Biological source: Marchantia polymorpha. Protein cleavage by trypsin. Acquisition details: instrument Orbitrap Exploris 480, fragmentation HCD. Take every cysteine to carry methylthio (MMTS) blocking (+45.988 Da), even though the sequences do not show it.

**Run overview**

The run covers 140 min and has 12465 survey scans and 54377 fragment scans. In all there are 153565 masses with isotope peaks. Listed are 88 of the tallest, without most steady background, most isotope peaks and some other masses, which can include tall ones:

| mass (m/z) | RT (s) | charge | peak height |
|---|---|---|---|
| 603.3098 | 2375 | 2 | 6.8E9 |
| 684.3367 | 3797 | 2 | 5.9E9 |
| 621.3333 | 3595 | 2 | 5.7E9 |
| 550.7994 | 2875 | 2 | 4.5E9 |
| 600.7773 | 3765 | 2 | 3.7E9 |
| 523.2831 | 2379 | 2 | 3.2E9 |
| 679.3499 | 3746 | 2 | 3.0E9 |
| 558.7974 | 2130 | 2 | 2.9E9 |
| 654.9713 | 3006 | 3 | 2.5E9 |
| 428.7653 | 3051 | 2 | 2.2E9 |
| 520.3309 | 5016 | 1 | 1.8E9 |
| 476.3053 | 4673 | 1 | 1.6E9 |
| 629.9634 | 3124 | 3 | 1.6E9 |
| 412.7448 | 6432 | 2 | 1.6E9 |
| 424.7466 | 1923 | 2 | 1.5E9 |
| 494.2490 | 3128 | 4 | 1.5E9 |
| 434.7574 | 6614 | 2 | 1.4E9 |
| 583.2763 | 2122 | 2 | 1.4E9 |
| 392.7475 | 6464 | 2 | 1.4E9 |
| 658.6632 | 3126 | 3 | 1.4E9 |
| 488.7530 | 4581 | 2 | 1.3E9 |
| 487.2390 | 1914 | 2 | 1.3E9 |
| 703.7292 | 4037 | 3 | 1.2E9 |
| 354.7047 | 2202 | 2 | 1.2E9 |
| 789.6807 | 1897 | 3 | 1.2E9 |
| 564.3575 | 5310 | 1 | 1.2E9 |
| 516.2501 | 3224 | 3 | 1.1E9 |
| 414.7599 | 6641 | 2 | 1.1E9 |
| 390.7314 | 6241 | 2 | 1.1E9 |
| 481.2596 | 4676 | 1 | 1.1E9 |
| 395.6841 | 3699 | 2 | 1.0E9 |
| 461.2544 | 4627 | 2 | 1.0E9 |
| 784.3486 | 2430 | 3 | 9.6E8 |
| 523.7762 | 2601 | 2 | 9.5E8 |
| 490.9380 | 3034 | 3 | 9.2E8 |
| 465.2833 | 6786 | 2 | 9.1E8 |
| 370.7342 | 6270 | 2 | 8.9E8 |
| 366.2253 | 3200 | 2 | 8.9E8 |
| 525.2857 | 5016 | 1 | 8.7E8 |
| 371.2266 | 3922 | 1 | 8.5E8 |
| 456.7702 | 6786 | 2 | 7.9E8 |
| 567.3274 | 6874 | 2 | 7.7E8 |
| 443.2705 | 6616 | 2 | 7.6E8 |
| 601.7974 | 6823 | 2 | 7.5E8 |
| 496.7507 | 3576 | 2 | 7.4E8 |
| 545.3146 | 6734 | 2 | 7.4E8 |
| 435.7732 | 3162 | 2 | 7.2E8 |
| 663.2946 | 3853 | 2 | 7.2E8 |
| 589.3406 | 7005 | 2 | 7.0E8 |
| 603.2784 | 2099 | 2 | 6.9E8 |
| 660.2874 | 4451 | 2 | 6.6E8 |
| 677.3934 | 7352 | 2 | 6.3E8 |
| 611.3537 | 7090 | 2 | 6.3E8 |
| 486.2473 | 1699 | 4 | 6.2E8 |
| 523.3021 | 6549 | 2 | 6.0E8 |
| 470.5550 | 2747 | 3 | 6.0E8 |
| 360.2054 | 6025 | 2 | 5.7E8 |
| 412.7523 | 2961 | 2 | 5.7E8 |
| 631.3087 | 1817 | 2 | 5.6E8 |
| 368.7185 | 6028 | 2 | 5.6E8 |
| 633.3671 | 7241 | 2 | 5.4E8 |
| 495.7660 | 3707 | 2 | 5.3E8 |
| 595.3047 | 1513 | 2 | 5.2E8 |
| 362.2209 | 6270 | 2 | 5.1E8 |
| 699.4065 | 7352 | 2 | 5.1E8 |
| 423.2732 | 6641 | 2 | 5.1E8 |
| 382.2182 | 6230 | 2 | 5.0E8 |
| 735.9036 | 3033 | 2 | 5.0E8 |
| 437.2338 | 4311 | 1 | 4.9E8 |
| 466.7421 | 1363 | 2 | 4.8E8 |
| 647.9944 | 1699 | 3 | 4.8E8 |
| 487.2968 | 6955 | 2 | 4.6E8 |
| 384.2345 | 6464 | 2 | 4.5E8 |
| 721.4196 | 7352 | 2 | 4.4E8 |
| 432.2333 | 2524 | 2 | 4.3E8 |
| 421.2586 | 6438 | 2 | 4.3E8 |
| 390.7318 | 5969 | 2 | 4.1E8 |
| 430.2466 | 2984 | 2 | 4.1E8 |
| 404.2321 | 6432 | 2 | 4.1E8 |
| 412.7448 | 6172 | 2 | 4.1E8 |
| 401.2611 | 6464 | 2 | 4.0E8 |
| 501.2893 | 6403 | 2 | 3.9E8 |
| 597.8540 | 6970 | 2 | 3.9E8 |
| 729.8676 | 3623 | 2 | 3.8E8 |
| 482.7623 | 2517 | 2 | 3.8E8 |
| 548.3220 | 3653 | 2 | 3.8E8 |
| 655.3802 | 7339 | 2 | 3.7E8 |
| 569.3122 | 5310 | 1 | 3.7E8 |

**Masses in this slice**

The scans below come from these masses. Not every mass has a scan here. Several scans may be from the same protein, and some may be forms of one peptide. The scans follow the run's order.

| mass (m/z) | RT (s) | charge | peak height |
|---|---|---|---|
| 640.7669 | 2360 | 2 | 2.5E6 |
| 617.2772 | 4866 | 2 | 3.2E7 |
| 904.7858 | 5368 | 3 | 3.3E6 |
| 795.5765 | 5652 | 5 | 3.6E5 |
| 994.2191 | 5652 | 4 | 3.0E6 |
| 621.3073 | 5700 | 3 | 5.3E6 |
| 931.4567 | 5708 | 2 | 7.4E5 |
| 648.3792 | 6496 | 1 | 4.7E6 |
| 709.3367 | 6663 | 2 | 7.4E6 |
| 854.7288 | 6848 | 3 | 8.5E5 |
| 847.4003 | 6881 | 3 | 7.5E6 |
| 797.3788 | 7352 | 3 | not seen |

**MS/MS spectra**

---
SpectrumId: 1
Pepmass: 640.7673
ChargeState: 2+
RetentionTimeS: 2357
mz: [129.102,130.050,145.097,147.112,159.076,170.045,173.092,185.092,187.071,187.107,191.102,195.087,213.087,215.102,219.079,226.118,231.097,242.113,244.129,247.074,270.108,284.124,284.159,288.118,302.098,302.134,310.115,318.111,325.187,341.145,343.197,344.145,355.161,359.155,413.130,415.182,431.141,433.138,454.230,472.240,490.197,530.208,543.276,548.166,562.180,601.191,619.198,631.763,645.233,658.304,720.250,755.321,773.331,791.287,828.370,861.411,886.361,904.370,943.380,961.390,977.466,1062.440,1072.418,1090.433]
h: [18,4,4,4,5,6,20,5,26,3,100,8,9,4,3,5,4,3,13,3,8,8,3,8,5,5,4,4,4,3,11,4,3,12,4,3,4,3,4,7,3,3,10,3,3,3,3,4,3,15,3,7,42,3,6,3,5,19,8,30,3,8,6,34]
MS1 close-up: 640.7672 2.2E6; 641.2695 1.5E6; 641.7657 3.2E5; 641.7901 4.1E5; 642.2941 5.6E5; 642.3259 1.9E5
Fragment annotation: [(159.076, "int(AD-CO)"), (173.092, "y2-H2O"), (187.071, "int(AD)"), (187.107, "int(DV-CO)"), (191.102, "y2"), (213.087, "int(ET-H2O)"), (215.102, "int(DV)"), (219.079, "int(DM-CO)"), (226.118, "b2-H2O"), (231.097, "int(ET)"), (244.129, "b2"), (247.074, "int(DM)"), (270.108, "int(GET-H2O)"), (288.118, "int(GET)"), (302.098, "int(ADD)"), (302.134, "y3-H2O"), (318.111, "int(MGE)"), (325.187, "b3-H2O"), (343.197, "b3"), (344.145, "int(DVE)"), (359.155, "y4-H2O"), (415.182, "int(DVEA)"), (431.141, "int(EADD)"), (433.138, "int(ADDM)"), (454.230, "b4-H2O"), (472.240, "b4"), (490.197, "y5-H2O"), (543.276, "b5"), (631.763, "p-H2O++"), (658.304, "b6"), (720.250, "y7-H2O"), (755.321, "b7-H2O"), (773.331, "b7"), (791.287, "y8-H2O"), (886.361, "b8-H2O"), (904.370, "b8"), (943.380, "b9-H2O"), (961.390, "b9"), (1062.440, "a10"), (1072.418, "b10-H2O"), (1090.433, "b10")]
Sequence: KDVEADDMGETA - 99%
Protein: Eukaryotic translation initiation factor 5B (AXG93_4242s1090, A0A176VVP8)

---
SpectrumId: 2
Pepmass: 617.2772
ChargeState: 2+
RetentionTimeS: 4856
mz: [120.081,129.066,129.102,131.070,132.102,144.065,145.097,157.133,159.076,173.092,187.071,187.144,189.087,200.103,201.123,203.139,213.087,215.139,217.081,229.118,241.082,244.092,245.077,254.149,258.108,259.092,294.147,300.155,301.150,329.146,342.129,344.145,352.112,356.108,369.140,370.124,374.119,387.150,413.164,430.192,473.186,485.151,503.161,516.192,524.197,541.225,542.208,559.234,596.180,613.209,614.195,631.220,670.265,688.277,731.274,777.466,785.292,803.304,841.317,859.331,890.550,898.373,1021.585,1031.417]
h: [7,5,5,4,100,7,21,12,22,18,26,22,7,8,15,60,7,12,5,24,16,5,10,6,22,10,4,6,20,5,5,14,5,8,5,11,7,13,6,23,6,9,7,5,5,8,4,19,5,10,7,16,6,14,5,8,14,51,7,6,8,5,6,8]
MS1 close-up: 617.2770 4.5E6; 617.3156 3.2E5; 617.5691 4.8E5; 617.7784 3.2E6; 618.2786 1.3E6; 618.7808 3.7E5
Fragment annotation: [(132.102, "y1"), (145.097, "a2"), (159.076, "int(DA-CO)"), (173.092, "b2"), (187.071, "int(DA)"), (200.103, "int(AQ)"), (201.123, "int(DL-CO)"), (203.139, "y2"), (217.081, "int(ED-CO)"), (229.118, "int(DL)"), (241.082, "int(EE-H2O)"), (245.077, "int(ED)"), (258.108, "int(QE)"), (259.092, "int(EE)"), (300.155, "y3-H2O"), (301.150, "b3"), (329.146, "int(AQE)"), (344.145, "int(DLD)"), (356.108, "int(EED-H2O)"), (369.140, "int(QEE-H2O)"), (374.119, "int(EED)"), (387.150, "int(QEE)"), (413.164, "b4-NH3"), (430.192, "b4"), (473.186, "int(EDLD)"), (503.161, "int(EEED)"), (516.192, "int(QEEE)"), (541.225, "b5-H2O"), (542.208, "b5-NH3"), (559.234, "b5"), (670.265, "b6-H2O"), (688.277, "b6"), (785.292, "b7-H2O"), (803.304, "b7"), (898.373, "b8-H2O"), (1031.417, "b9")]
Sequence: TAQEEEDLDAL - 99%
Protein: Eukaryotic translation initiation factor 5B (AXG93_4242s1090, A0A176VVP8)

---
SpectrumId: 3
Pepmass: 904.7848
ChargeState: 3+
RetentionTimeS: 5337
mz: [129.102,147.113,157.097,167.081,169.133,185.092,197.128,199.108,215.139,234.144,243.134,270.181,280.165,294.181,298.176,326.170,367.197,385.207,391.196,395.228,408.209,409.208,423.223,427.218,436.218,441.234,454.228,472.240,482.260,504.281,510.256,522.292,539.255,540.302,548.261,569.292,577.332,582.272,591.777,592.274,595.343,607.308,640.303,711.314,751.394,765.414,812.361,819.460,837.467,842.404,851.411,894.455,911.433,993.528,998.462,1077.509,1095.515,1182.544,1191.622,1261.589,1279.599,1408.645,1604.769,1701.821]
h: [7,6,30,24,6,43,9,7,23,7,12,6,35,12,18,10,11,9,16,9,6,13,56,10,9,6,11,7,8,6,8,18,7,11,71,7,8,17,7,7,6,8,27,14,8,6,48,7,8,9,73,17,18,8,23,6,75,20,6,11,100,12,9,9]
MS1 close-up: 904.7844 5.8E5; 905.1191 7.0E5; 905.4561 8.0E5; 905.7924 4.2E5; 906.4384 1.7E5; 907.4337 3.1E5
Fragment annotation: [(129.102, "y1-H2O"), (147.113, "y1"), (157.097, "int(PS-CO)"), (167.081, "int(PS-H2O)"), (169.133, "int(PV-CO)"), (185.092, "int(PS)"), (197.128, "int(PV)"), (199.108, "int(PT)"), (215.139, "a2"), (234.144, "y2"), (243.134, "b2"), (280.165, "int(LPS-H2O)"), (294.181, "int(PPV)"), (298.176, "int(LPS)"), (326.170, "int(PVE)"), (385.207, "int(PTVS)"), (395.228, "int(PSLP)"), (408.209, "y4"), (409.208, "b4-H2O"), (423.223, "int(PPVE)"), (427.218, "b4"), (472.240, "int(PTVSS)"), (510.256, "int(PVEPS)"), (522.292, "b5-H2O"), (539.255, "y11-H2O++"), (540.302, "b5"), (548.261, "y11++"), (569.292, "int(PTVSSP)"), (582.272, "y6"), (591.777, "y12++"), (592.274, "y12++ isotope"), (595.343, "int(PSLPTV)"), (607.308, "int(PPVEPS)"), (640.303, "y13++"), (711.314, "y7"), (812.361, "y8"), (819.460, "b8-H2O"), (837.467, "b8"), (842.404, "y17-H2O++"), (851.411, "y17++"), (911.433, "y9"), (993.528, "b10-H2O"), (998.462, "y10"), (1077.509, "y11-H2O"), (1095.515, "y11"), (1182.544, "y12"), (1261.589, "y13-H2O"), (1279.599, "y13"), (1408.645, "y14"), (1604.769, "y16"), (1701.821, "y17")]
Sequence: ELPSLPTVSSPPVEPSPSVTESSSSSK - 99%
Protein: Eukaryotic translation initiation factor 5B (AXG93_4242s1090, A0A176VVP8)

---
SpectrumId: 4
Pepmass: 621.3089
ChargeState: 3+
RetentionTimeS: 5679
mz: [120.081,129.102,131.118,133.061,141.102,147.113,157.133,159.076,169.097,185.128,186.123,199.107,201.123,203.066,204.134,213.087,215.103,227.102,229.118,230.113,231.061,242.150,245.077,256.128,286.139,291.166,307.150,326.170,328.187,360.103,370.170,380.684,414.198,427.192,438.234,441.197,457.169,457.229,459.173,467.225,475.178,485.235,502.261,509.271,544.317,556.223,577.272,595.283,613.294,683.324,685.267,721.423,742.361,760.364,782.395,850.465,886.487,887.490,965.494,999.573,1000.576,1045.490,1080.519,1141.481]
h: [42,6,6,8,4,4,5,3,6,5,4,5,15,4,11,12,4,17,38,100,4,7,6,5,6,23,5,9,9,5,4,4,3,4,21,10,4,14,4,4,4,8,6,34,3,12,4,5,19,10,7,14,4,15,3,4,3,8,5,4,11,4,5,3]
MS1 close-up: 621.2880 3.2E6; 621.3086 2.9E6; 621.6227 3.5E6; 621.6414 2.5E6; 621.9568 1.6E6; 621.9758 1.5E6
Fragment annotation: [(120.081, "imm F"), (129.102, "y1-H2O"), (147.113, "y1"), (186.123, "y2-H2O"), (201.123, "a2"), (204.134, "y2"), (229.118, "b2"), (291.166, "y3"), (326.170, "int(VEP)"), (328.187, "b3"), (360.103, "int(DDE)"), (438.234, "y4"), (441.197, "int(PEVD)"), (457.229, "b4"), (459.173, "int(EVDD)"), (509.271, "y5"), (556.223, "int(PEVDD)"), (683.324, "b6"), (685.267, "int(PEVDDE)"), (721.423, "y7"), (782.395, "b7"), (850.465, "y8"), (965.494, "y9"), (1080.519, "y10"), (1141.481, "b10")]
Sequence: VEVEPEVDDEVIAFSGK - 90%
Protein: Eukaryotic translation initiation factor 5B (AXG93_4242s1090, A0A176VVP8)

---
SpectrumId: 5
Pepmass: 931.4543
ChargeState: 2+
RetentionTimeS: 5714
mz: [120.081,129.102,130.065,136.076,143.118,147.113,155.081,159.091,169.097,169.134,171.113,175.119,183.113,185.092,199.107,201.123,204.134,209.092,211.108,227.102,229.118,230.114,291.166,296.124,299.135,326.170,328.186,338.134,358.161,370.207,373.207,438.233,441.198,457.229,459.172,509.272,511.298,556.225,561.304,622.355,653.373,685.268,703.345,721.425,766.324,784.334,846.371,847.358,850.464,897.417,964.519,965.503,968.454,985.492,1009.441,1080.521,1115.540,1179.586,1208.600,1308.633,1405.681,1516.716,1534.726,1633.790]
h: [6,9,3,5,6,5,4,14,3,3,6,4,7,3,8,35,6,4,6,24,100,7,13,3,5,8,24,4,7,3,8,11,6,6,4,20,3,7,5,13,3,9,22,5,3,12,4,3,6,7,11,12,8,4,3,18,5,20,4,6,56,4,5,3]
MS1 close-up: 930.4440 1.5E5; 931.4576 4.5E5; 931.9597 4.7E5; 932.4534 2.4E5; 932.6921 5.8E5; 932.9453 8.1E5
The same neutral mass as scan 4, at another charge. The peaks in common include that scan's y1, y2, y3, y4, y5, y7, y8 and y10.
Fragment annotation: [(120.081, "imm F"), (129.102, "y1-H2O"), (147.113, "y1"), (199.107, "int(EP-CO)"), (201.123, "a2"), (204.134, "y2"), (209.092, "int(EP-H2O)"), (211.108, "b2-H2O"), (227.102, "int(EP)"), (229.118, "b2"), (291.166, "y3"), (326.170, "int(VEP)"), (328.186, "b3"), (358.161, "int(EVE)"), (438.233, "y4"), (441.198, "int(PEVD)"), (457.229, "b4"), (459.172, "int(EVDD)"), (509.272, "y5"), (556.225, "int(PEVDD)"), (622.355, "y6"), (685.268, "int(PEVDDE)"), (703.345, "y13++"), (721.425, "y7"), (850.464, "y8"), (897.417, "b8"), (1080.521, "y10"), (1179.586, "y11"), (1308.633, "y12"), (1405.681, "y13"), (1516.716, "y14-H2O"), (1534.726, "y14"), (1633.790, "y15")]
Sequence: VEVEPEVDDEVIAFSGK - 99%
Protein: Eukaryotic translation initiation factor 5B (AXG93_4242s1090, A0A176VVP8)

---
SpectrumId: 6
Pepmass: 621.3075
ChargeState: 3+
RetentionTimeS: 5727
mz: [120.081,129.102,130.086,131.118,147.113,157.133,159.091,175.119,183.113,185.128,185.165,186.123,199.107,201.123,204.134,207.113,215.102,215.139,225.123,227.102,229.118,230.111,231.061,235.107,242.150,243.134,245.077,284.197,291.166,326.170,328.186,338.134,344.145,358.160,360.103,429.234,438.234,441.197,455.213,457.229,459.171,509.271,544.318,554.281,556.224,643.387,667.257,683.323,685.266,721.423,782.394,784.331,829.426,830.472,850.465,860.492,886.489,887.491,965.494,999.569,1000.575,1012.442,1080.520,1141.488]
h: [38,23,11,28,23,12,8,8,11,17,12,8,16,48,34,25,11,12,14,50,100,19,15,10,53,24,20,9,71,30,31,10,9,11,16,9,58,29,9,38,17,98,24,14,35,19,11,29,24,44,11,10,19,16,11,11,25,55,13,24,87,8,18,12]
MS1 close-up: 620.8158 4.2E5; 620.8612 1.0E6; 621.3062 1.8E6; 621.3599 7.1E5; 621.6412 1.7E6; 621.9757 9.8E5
The same precursor as scan 4. The peaks in common include that scan's y2, y3, y4, y5, y7, y8, y9 and y10.
Fragment annotation: [(120.081, "imm F"), (129.102, "y1-H2O"), (130.086, "y1-NH3"), (147.113, "y1"), (157.133, "int(IA-CO)"), (185.128, "int(IA)"), (186.123, "y2-H2O"), (199.107, "int(EP-CO)"), (201.123, "a2"), (204.134, "y2"), (207.113, "int(FS-CO)"), (215.102, "int(VD)"), (227.102, "int(EP)"), (229.118, "b2"), (231.061, "int(DD)"), (235.107, "int(FS)"), (245.077, "int(DE)"), (284.197, "int(VIA)"), (291.166, "y3"), (326.170, "int(VEP)"), (328.186, "b3"), (344.145, "int(EVD)"), (358.160, "int(EVE)"), (360.103, "int(DDE)"), (429.234, "a4"), (438.234, "y4"), (441.197, "int(PEVD)"), (455.213, "int(EVEP)"), (457.229, "b4"), (459.171, "int(EVDD)"), (509.271, "y5"), (554.281, "b5"), (556.224, "int(PEVDD)"), (683.323, "b6"), (685.266, "int(PEVDDE)"), (721.423, "y7"), (782.394, "b7"), (850.465, "y8"), (965.494, "y9"), (1012.442, "b9"), (1080.520, "y10"), (1141.488, "b10")]
Sequence: VEVEPEVDDEVIAFSGK - 99%
Protein: Eukaryotic translation initiation factor 5B (AXG93_4242s1090, A0A176VVP8)

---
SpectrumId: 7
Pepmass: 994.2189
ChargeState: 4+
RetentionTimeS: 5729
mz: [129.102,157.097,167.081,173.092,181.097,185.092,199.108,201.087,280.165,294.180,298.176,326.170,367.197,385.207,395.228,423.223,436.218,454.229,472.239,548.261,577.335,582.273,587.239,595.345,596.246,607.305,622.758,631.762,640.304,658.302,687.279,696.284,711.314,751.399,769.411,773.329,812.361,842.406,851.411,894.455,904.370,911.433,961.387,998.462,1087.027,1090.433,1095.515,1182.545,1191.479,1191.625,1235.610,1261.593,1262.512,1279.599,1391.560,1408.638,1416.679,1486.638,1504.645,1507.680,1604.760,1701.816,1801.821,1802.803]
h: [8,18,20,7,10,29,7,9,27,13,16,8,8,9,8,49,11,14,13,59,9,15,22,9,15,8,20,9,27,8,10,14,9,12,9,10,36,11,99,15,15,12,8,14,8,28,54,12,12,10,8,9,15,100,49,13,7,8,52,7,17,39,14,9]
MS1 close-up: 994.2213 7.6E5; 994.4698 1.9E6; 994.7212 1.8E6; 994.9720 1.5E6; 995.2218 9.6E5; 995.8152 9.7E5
Relative to scan 3, this peptide measures about 1261.51 Da heavier. Recurring here: scan 3's y11++, y12, y13, y13++, y14, y16, y17 and y17++. Shifted by that mass: scan 3's b2 to 1504.645 (b14 here), b5 to 1801.821 (b17 here).
Fragment annotation: [(129.102, "y1-H2O"), (157.097, "int(PS-CO)"), (167.081, "int(PS-H2O)"), (173.092, "int(TA)"), (181.097, "int(PT-H2O)"), (185.092, "int(PS)"), (199.108, "int(PT)"), (201.087, "int(EA)"), (280.165, "int(LPS-H2O)"), (294.180, "int(PPV)"), (298.176, "int(LPS)"), (326.170, "b3-NH3"), (385.207, "int(PTVS)"), (395.228, "int(PSLP)"), (423.223, "int(PPVE)"), (454.229, "b4-H2O"), (472.239, "b4"), (548.261, "y11++"), (582.273, "y6"), (587.239, "b11-H2O++"), (595.345, "int(PSLPTV)"), (596.246, "b11++"), (607.305, "int(PPVEPS)"), (622.758, "b12-H2O++"), (631.762, "b12++"), (640.304, "y13++"), (658.302, "b6"), (687.279, "b13-H2O++"), (696.284, "b13++"), (711.314, "y7"), (773.329, "b7"), (812.361, "y8"), (842.406, "y17-H2O++"), (851.411, "y17++"), (904.370, "b8"), (911.433, "y9"), (961.387, "b9"), (998.462, "y10"), (1087.027, "y22++"), (1090.433, "b10"), (1095.515, "y11"), (1182.545, "y12"), (1191.479, "b11"), (1235.610, "y25++"), (1261.593, "y13-H2O"), (1262.512, "b12"), (1279.599, "y13"), (1391.560, "b13"), (1408.638, "y14"), (1486.638, "b14-H2O"), (1504.645, "b14"), (1604.760, "y16"), (1701.816, "y17"), (1801.821, "b17")]
Sequence: KDVEADDMGETAELPSLPTVSSPPVEPSPSVTESSSSSK - 99%
Protein: Eukaryotic translation initiation factor 5B (AXG93_4242s1090, A0A176VVP8)

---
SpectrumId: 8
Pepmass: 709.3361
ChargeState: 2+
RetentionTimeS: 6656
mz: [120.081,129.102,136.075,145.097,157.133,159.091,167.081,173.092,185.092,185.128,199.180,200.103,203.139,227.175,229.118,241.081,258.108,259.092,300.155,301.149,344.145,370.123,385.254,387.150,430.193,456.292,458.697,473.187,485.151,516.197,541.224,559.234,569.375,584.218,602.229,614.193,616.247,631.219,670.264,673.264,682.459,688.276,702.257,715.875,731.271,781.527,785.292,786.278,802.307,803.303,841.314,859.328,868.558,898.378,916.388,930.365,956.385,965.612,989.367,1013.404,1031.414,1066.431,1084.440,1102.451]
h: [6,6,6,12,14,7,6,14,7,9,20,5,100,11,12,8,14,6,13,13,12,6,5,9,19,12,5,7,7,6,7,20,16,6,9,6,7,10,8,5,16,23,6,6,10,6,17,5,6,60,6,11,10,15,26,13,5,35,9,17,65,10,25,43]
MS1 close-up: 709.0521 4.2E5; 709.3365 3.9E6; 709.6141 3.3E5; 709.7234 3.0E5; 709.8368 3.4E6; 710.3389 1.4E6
Compared with scan 2, this peptide measures about 184.12 Da heavier. Shared peaks include scan 2's b2, b3, b4, b5, b6, b7 and b9.
Fragment annotation: [(145.097, "a2"), (173.092, "b2"), (185.128, "y2-H2O"), (199.180, "int(LL-CO)"), (200.103, "int(AQ)"), (203.139, "y2"), (227.175, "int(LL)"), (229.118, "int(DL)"), (241.081, "int(EE-H2O)"), (258.108, "int(QE)"), (259.092, "int(EE)"), (300.155, "int(LDA)"), (301.149, "b3"), (344.145, "int(DLD)"), (387.150, "int(QEE)"), (430.193, "b4"), (473.187, "int(EDLD)"), (541.224, "b5-H2O"), (559.234, "b5"), (670.264, "b6-H2O"), (688.276, "b6"), (785.292, "b7-H2O"), (786.278, "b7-NH3"), (803.303, "b7"), (898.378, "b8-H2O"), (916.388, "b8"), (1013.404, "b9-H2O"), (1031.414, "b9"), (1084.440, "b10-H2O"), (1102.451, "b10")]
Sequence: TAQEEEDLDALLA - 99%
Protein: Eukaryotic translation initiation factor 5B (AXG93_4242s1090, A0A176VVP8)

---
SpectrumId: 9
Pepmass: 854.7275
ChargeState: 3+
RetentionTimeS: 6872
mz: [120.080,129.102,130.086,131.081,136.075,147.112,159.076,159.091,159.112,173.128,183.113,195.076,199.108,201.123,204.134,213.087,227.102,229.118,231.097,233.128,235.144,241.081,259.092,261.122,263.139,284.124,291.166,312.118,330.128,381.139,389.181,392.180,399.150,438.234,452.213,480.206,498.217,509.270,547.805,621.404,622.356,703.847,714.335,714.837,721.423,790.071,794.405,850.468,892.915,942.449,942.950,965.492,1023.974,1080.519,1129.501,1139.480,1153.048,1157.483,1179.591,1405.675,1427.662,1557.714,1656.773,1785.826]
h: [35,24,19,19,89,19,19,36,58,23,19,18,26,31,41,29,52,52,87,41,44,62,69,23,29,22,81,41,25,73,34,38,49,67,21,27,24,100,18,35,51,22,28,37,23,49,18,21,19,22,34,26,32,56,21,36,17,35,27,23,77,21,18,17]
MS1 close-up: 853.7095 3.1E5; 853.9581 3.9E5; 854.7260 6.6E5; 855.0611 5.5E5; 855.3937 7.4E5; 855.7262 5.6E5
Against scan 4, the neutral mass is about 700.26 Da heavier. The peaks in common include that scan's y2, y3, y4, y5, y7, y8, y9 and y10.
Fragment annotation: [(120.080, "imm F"), (129.102, "y1-H2O"), (130.086, "y1-NH3"), (131.081, "int(AS-CO)"), (136.075, "imm Y"), (147.112, "y1"), (159.076, "int(AS)"), (199.108, "int(PE-CO)"), (201.123, "int(VE-CO)"), (204.134, "y2"), (227.102, "int(PE)"), (229.118, "int(VE)"), (231.097, "a2"), (235.144, "int(VY-CO)"), (241.081, "b2-H2O"), (259.092, "b2"), (263.139, "int(VY)"), (291.166, "y3"), (312.118, "b3-H2O"), (330.128, "b3"), (392.180, "int(YVE)"), (399.150, "b4-H2O"), (438.234, "y4"), (498.217, "b5-H2O"), (509.270, "y5"), (622.356, "y6"), (721.423, "y7"), (850.468, "y8"), (892.915, "y16++"), (942.449, "y17++"), (942.950, "y17++ isotope"), (965.492, "y9"), (1023.974, "y18++"), (1080.519, "y10"), (1139.480, "b10-H2O"), (1179.591, "y11"), (1405.675, "y13")]
Sequence: EEASVYVEVEPEVDDEVIAFSGK with a sodium ion in place of a proton (+21.982 Da); the site is not settled - 90%
Protein: Eukaryotic translation initiation factor 5B (AXG93_4242s1090, A0A176VVP8)

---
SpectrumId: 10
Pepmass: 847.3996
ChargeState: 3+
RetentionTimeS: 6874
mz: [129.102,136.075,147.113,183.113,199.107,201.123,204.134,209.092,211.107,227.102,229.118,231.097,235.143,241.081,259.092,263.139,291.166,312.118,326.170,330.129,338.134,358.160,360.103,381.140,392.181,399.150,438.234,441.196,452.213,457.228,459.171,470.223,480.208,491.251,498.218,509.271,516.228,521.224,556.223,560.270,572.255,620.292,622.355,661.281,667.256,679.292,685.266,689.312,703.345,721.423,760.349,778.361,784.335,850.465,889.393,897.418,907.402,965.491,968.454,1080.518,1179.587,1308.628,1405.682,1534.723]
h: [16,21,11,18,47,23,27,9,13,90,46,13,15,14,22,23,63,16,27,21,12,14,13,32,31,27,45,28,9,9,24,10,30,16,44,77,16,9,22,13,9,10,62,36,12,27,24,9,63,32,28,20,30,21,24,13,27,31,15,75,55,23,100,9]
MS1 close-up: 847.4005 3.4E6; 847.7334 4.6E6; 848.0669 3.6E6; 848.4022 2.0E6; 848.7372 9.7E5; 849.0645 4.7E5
Compared with scan 9, this peptide measures about 21.98 Da lighter. Recurring here: scan 9's y5, y6, y7, y8, y9, y10, y11 and y13.
Fragment annotation: [(129.102, "y1-H2O"), (136.075, "imm Y"), (147.113, "y1"), (199.107, "int(EP-CO)"), (201.123, "int(VE-CO)"), (204.134, "y2"), (209.092, "int(EP-H2O)"), (211.107, "y4-NH3++"), (227.102, "int(EP)"), (229.118, "int(VE)"), (231.097, "a2"), (235.143, "int(VY-CO)"), (241.081, "b2-H2O"), (259.092, "b2"), (263.139, "int(VY)"), (291.166, "y3"), (312.118, "b3-H2O"), (326.170, "int(VEP)"), (330.129, "b3"), (358.160, "int(EVE)"), (360.103, "int(DDE)"), (392.181, "int(YVE)"), (399.150, "b4-H2O"), (438.234, "y4"), (441.196, "int(PEVD)"), (457.228, "int(VEVE)"), (459.171, "int(EVDD)"), (491.251, "int(VYVE)"), (498.218, "b5-H2O"), (509.271, "y5"), (516.228, "b5"), (556.223, "int(PEVDD)"), (622.355, "y6"), (661.281, "b6-H2O"), (679.292, "b6"), (685.266, "int(PEVDDE)"), (703.345, "y13++"), (721.423, "y7"), (760.349, "b7-H2O"), (778.361, "b7"), (850.465, "y8"), (889.393, "b8-H2O"), (907.402, "b8"), (965.491, "y9"), (1080.518, "y10"), (1179.587, "y11"), (1308.628, "y12"), (1405.682, "y13"), (1534.723, "y14")]
Sequence: EEASVYVEVEPEVDDEVIAFSGK - 99%
Protein: Eukaryotic translation initiation factor 5B (AXG93_4242s1090, A0A176VVP8)

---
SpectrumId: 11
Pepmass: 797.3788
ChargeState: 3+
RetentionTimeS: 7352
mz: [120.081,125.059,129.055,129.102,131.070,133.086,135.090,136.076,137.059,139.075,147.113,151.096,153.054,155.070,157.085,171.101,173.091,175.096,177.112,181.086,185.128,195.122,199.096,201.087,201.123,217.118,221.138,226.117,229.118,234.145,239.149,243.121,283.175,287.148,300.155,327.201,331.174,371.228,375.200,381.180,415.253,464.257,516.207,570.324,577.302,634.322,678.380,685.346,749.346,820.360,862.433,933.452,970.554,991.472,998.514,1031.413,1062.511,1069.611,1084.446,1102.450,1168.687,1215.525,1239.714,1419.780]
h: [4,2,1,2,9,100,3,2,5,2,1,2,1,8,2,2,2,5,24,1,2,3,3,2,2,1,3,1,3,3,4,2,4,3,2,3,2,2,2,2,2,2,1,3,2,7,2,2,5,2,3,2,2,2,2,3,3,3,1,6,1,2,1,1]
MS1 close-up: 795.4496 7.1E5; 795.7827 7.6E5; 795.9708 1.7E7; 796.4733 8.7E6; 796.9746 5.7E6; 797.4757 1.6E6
Compared with scan 8, the neutral mass is about 972.46 Da heavier. The peaks in common include that scan's b2, b9 and b10.
Fragment annotation: [(129.102, "y1-H2O"), (147.113, "y1"), (173.091, "b2"), (217.118, "y2-NH3"), (234.145, "y2"), (381.180, "y3"), (570.324, "y6-CH4SO"), (577.302, "y5"), (634.322, "y6"), (685.346, "y7-CH4SO"), (749.346, "y7"), (862.433, "y8"), (991.472, "y9"), (998.514, "y10-CH4SO"), (1031.413, "b9"), (1062.511, "y10"), (1084.446, "b10-H2O"), (1102.450, "b10"), (1215.525, "b11")]
Sequence: TAQEEEDLDALLAELDGPVM(+15.99)SK - 99%
Protein: Eukaryotic translation initiation factor 5B (AXG93_4242s1090, A0A176VVP8)

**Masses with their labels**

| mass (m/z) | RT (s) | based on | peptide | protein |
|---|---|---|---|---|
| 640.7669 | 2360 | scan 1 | KDVEADDMGETA | Eukaryotic translation initiation factor 5B (A0A176VVP8) |
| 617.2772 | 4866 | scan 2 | TAQEEEDLDAL | Eukaryotic translation initiation factor 5B (A0A176VVP8) |
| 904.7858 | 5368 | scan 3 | ELPSLPTVSSPPVEPSPSVTESSSSSK | Eukaryotic translation initiation factor 5B (A0A176VVP8) |
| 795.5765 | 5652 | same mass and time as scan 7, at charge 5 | KDVEADDMGETAELPSLPTVSSPPVEPSPSVTESSSSSK | Eukaryotic translation initiation factor 5B (A0A176VVP8) |
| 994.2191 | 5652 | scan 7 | KDVEADDMGETAELPSLPTVSSPPVEPSPSVTESSSSSK | Eukaryotic translation initiation factor 5B (A0A176VVP8) |
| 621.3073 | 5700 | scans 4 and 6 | VEVEPEVDDEVIAFSGK | Eukaryotic translation initiation factor 5B (A0A176VVP8) |
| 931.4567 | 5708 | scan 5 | VEVEPEVDDEVIAFSGK | Eukaryotic translation initiation factor 5B (A0A176VVP8) |
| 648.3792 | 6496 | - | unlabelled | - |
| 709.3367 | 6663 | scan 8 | TAQEEEDLDALLA | Eukaryotic translation initiation factor 5B (A0A176VVP8) |
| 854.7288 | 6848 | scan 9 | EEASVYVEVEPEVDDEVIAFSGK, carrying a sodium ion in place of a proton (+21.982 Da) at an undetermined site | Eukaryotic translation initiation factor 5B (A0A176VVP8) |
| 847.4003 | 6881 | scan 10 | EEASVYVEVEPEVDDEVIAFSGK | Eukaryotic translation initiation factor 5B (A0A176VVP8) |
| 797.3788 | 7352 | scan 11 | TAQEEEDLDALLAELDGPVM(+15.99)SK | Eukaryotic translation initiation factor 5B (A0A176VVP8) |

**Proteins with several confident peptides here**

- Scans 1, 2, 3, 4, 5, 6, 7, 8, 9, 10 and 11: 8 peptides of Eukaryotic translation initiation factor 5B (AXG93_4242s1090, A0A176VVP8). These scans cover residues 420-442, 454-492 and 504-525 of its 1601 residues.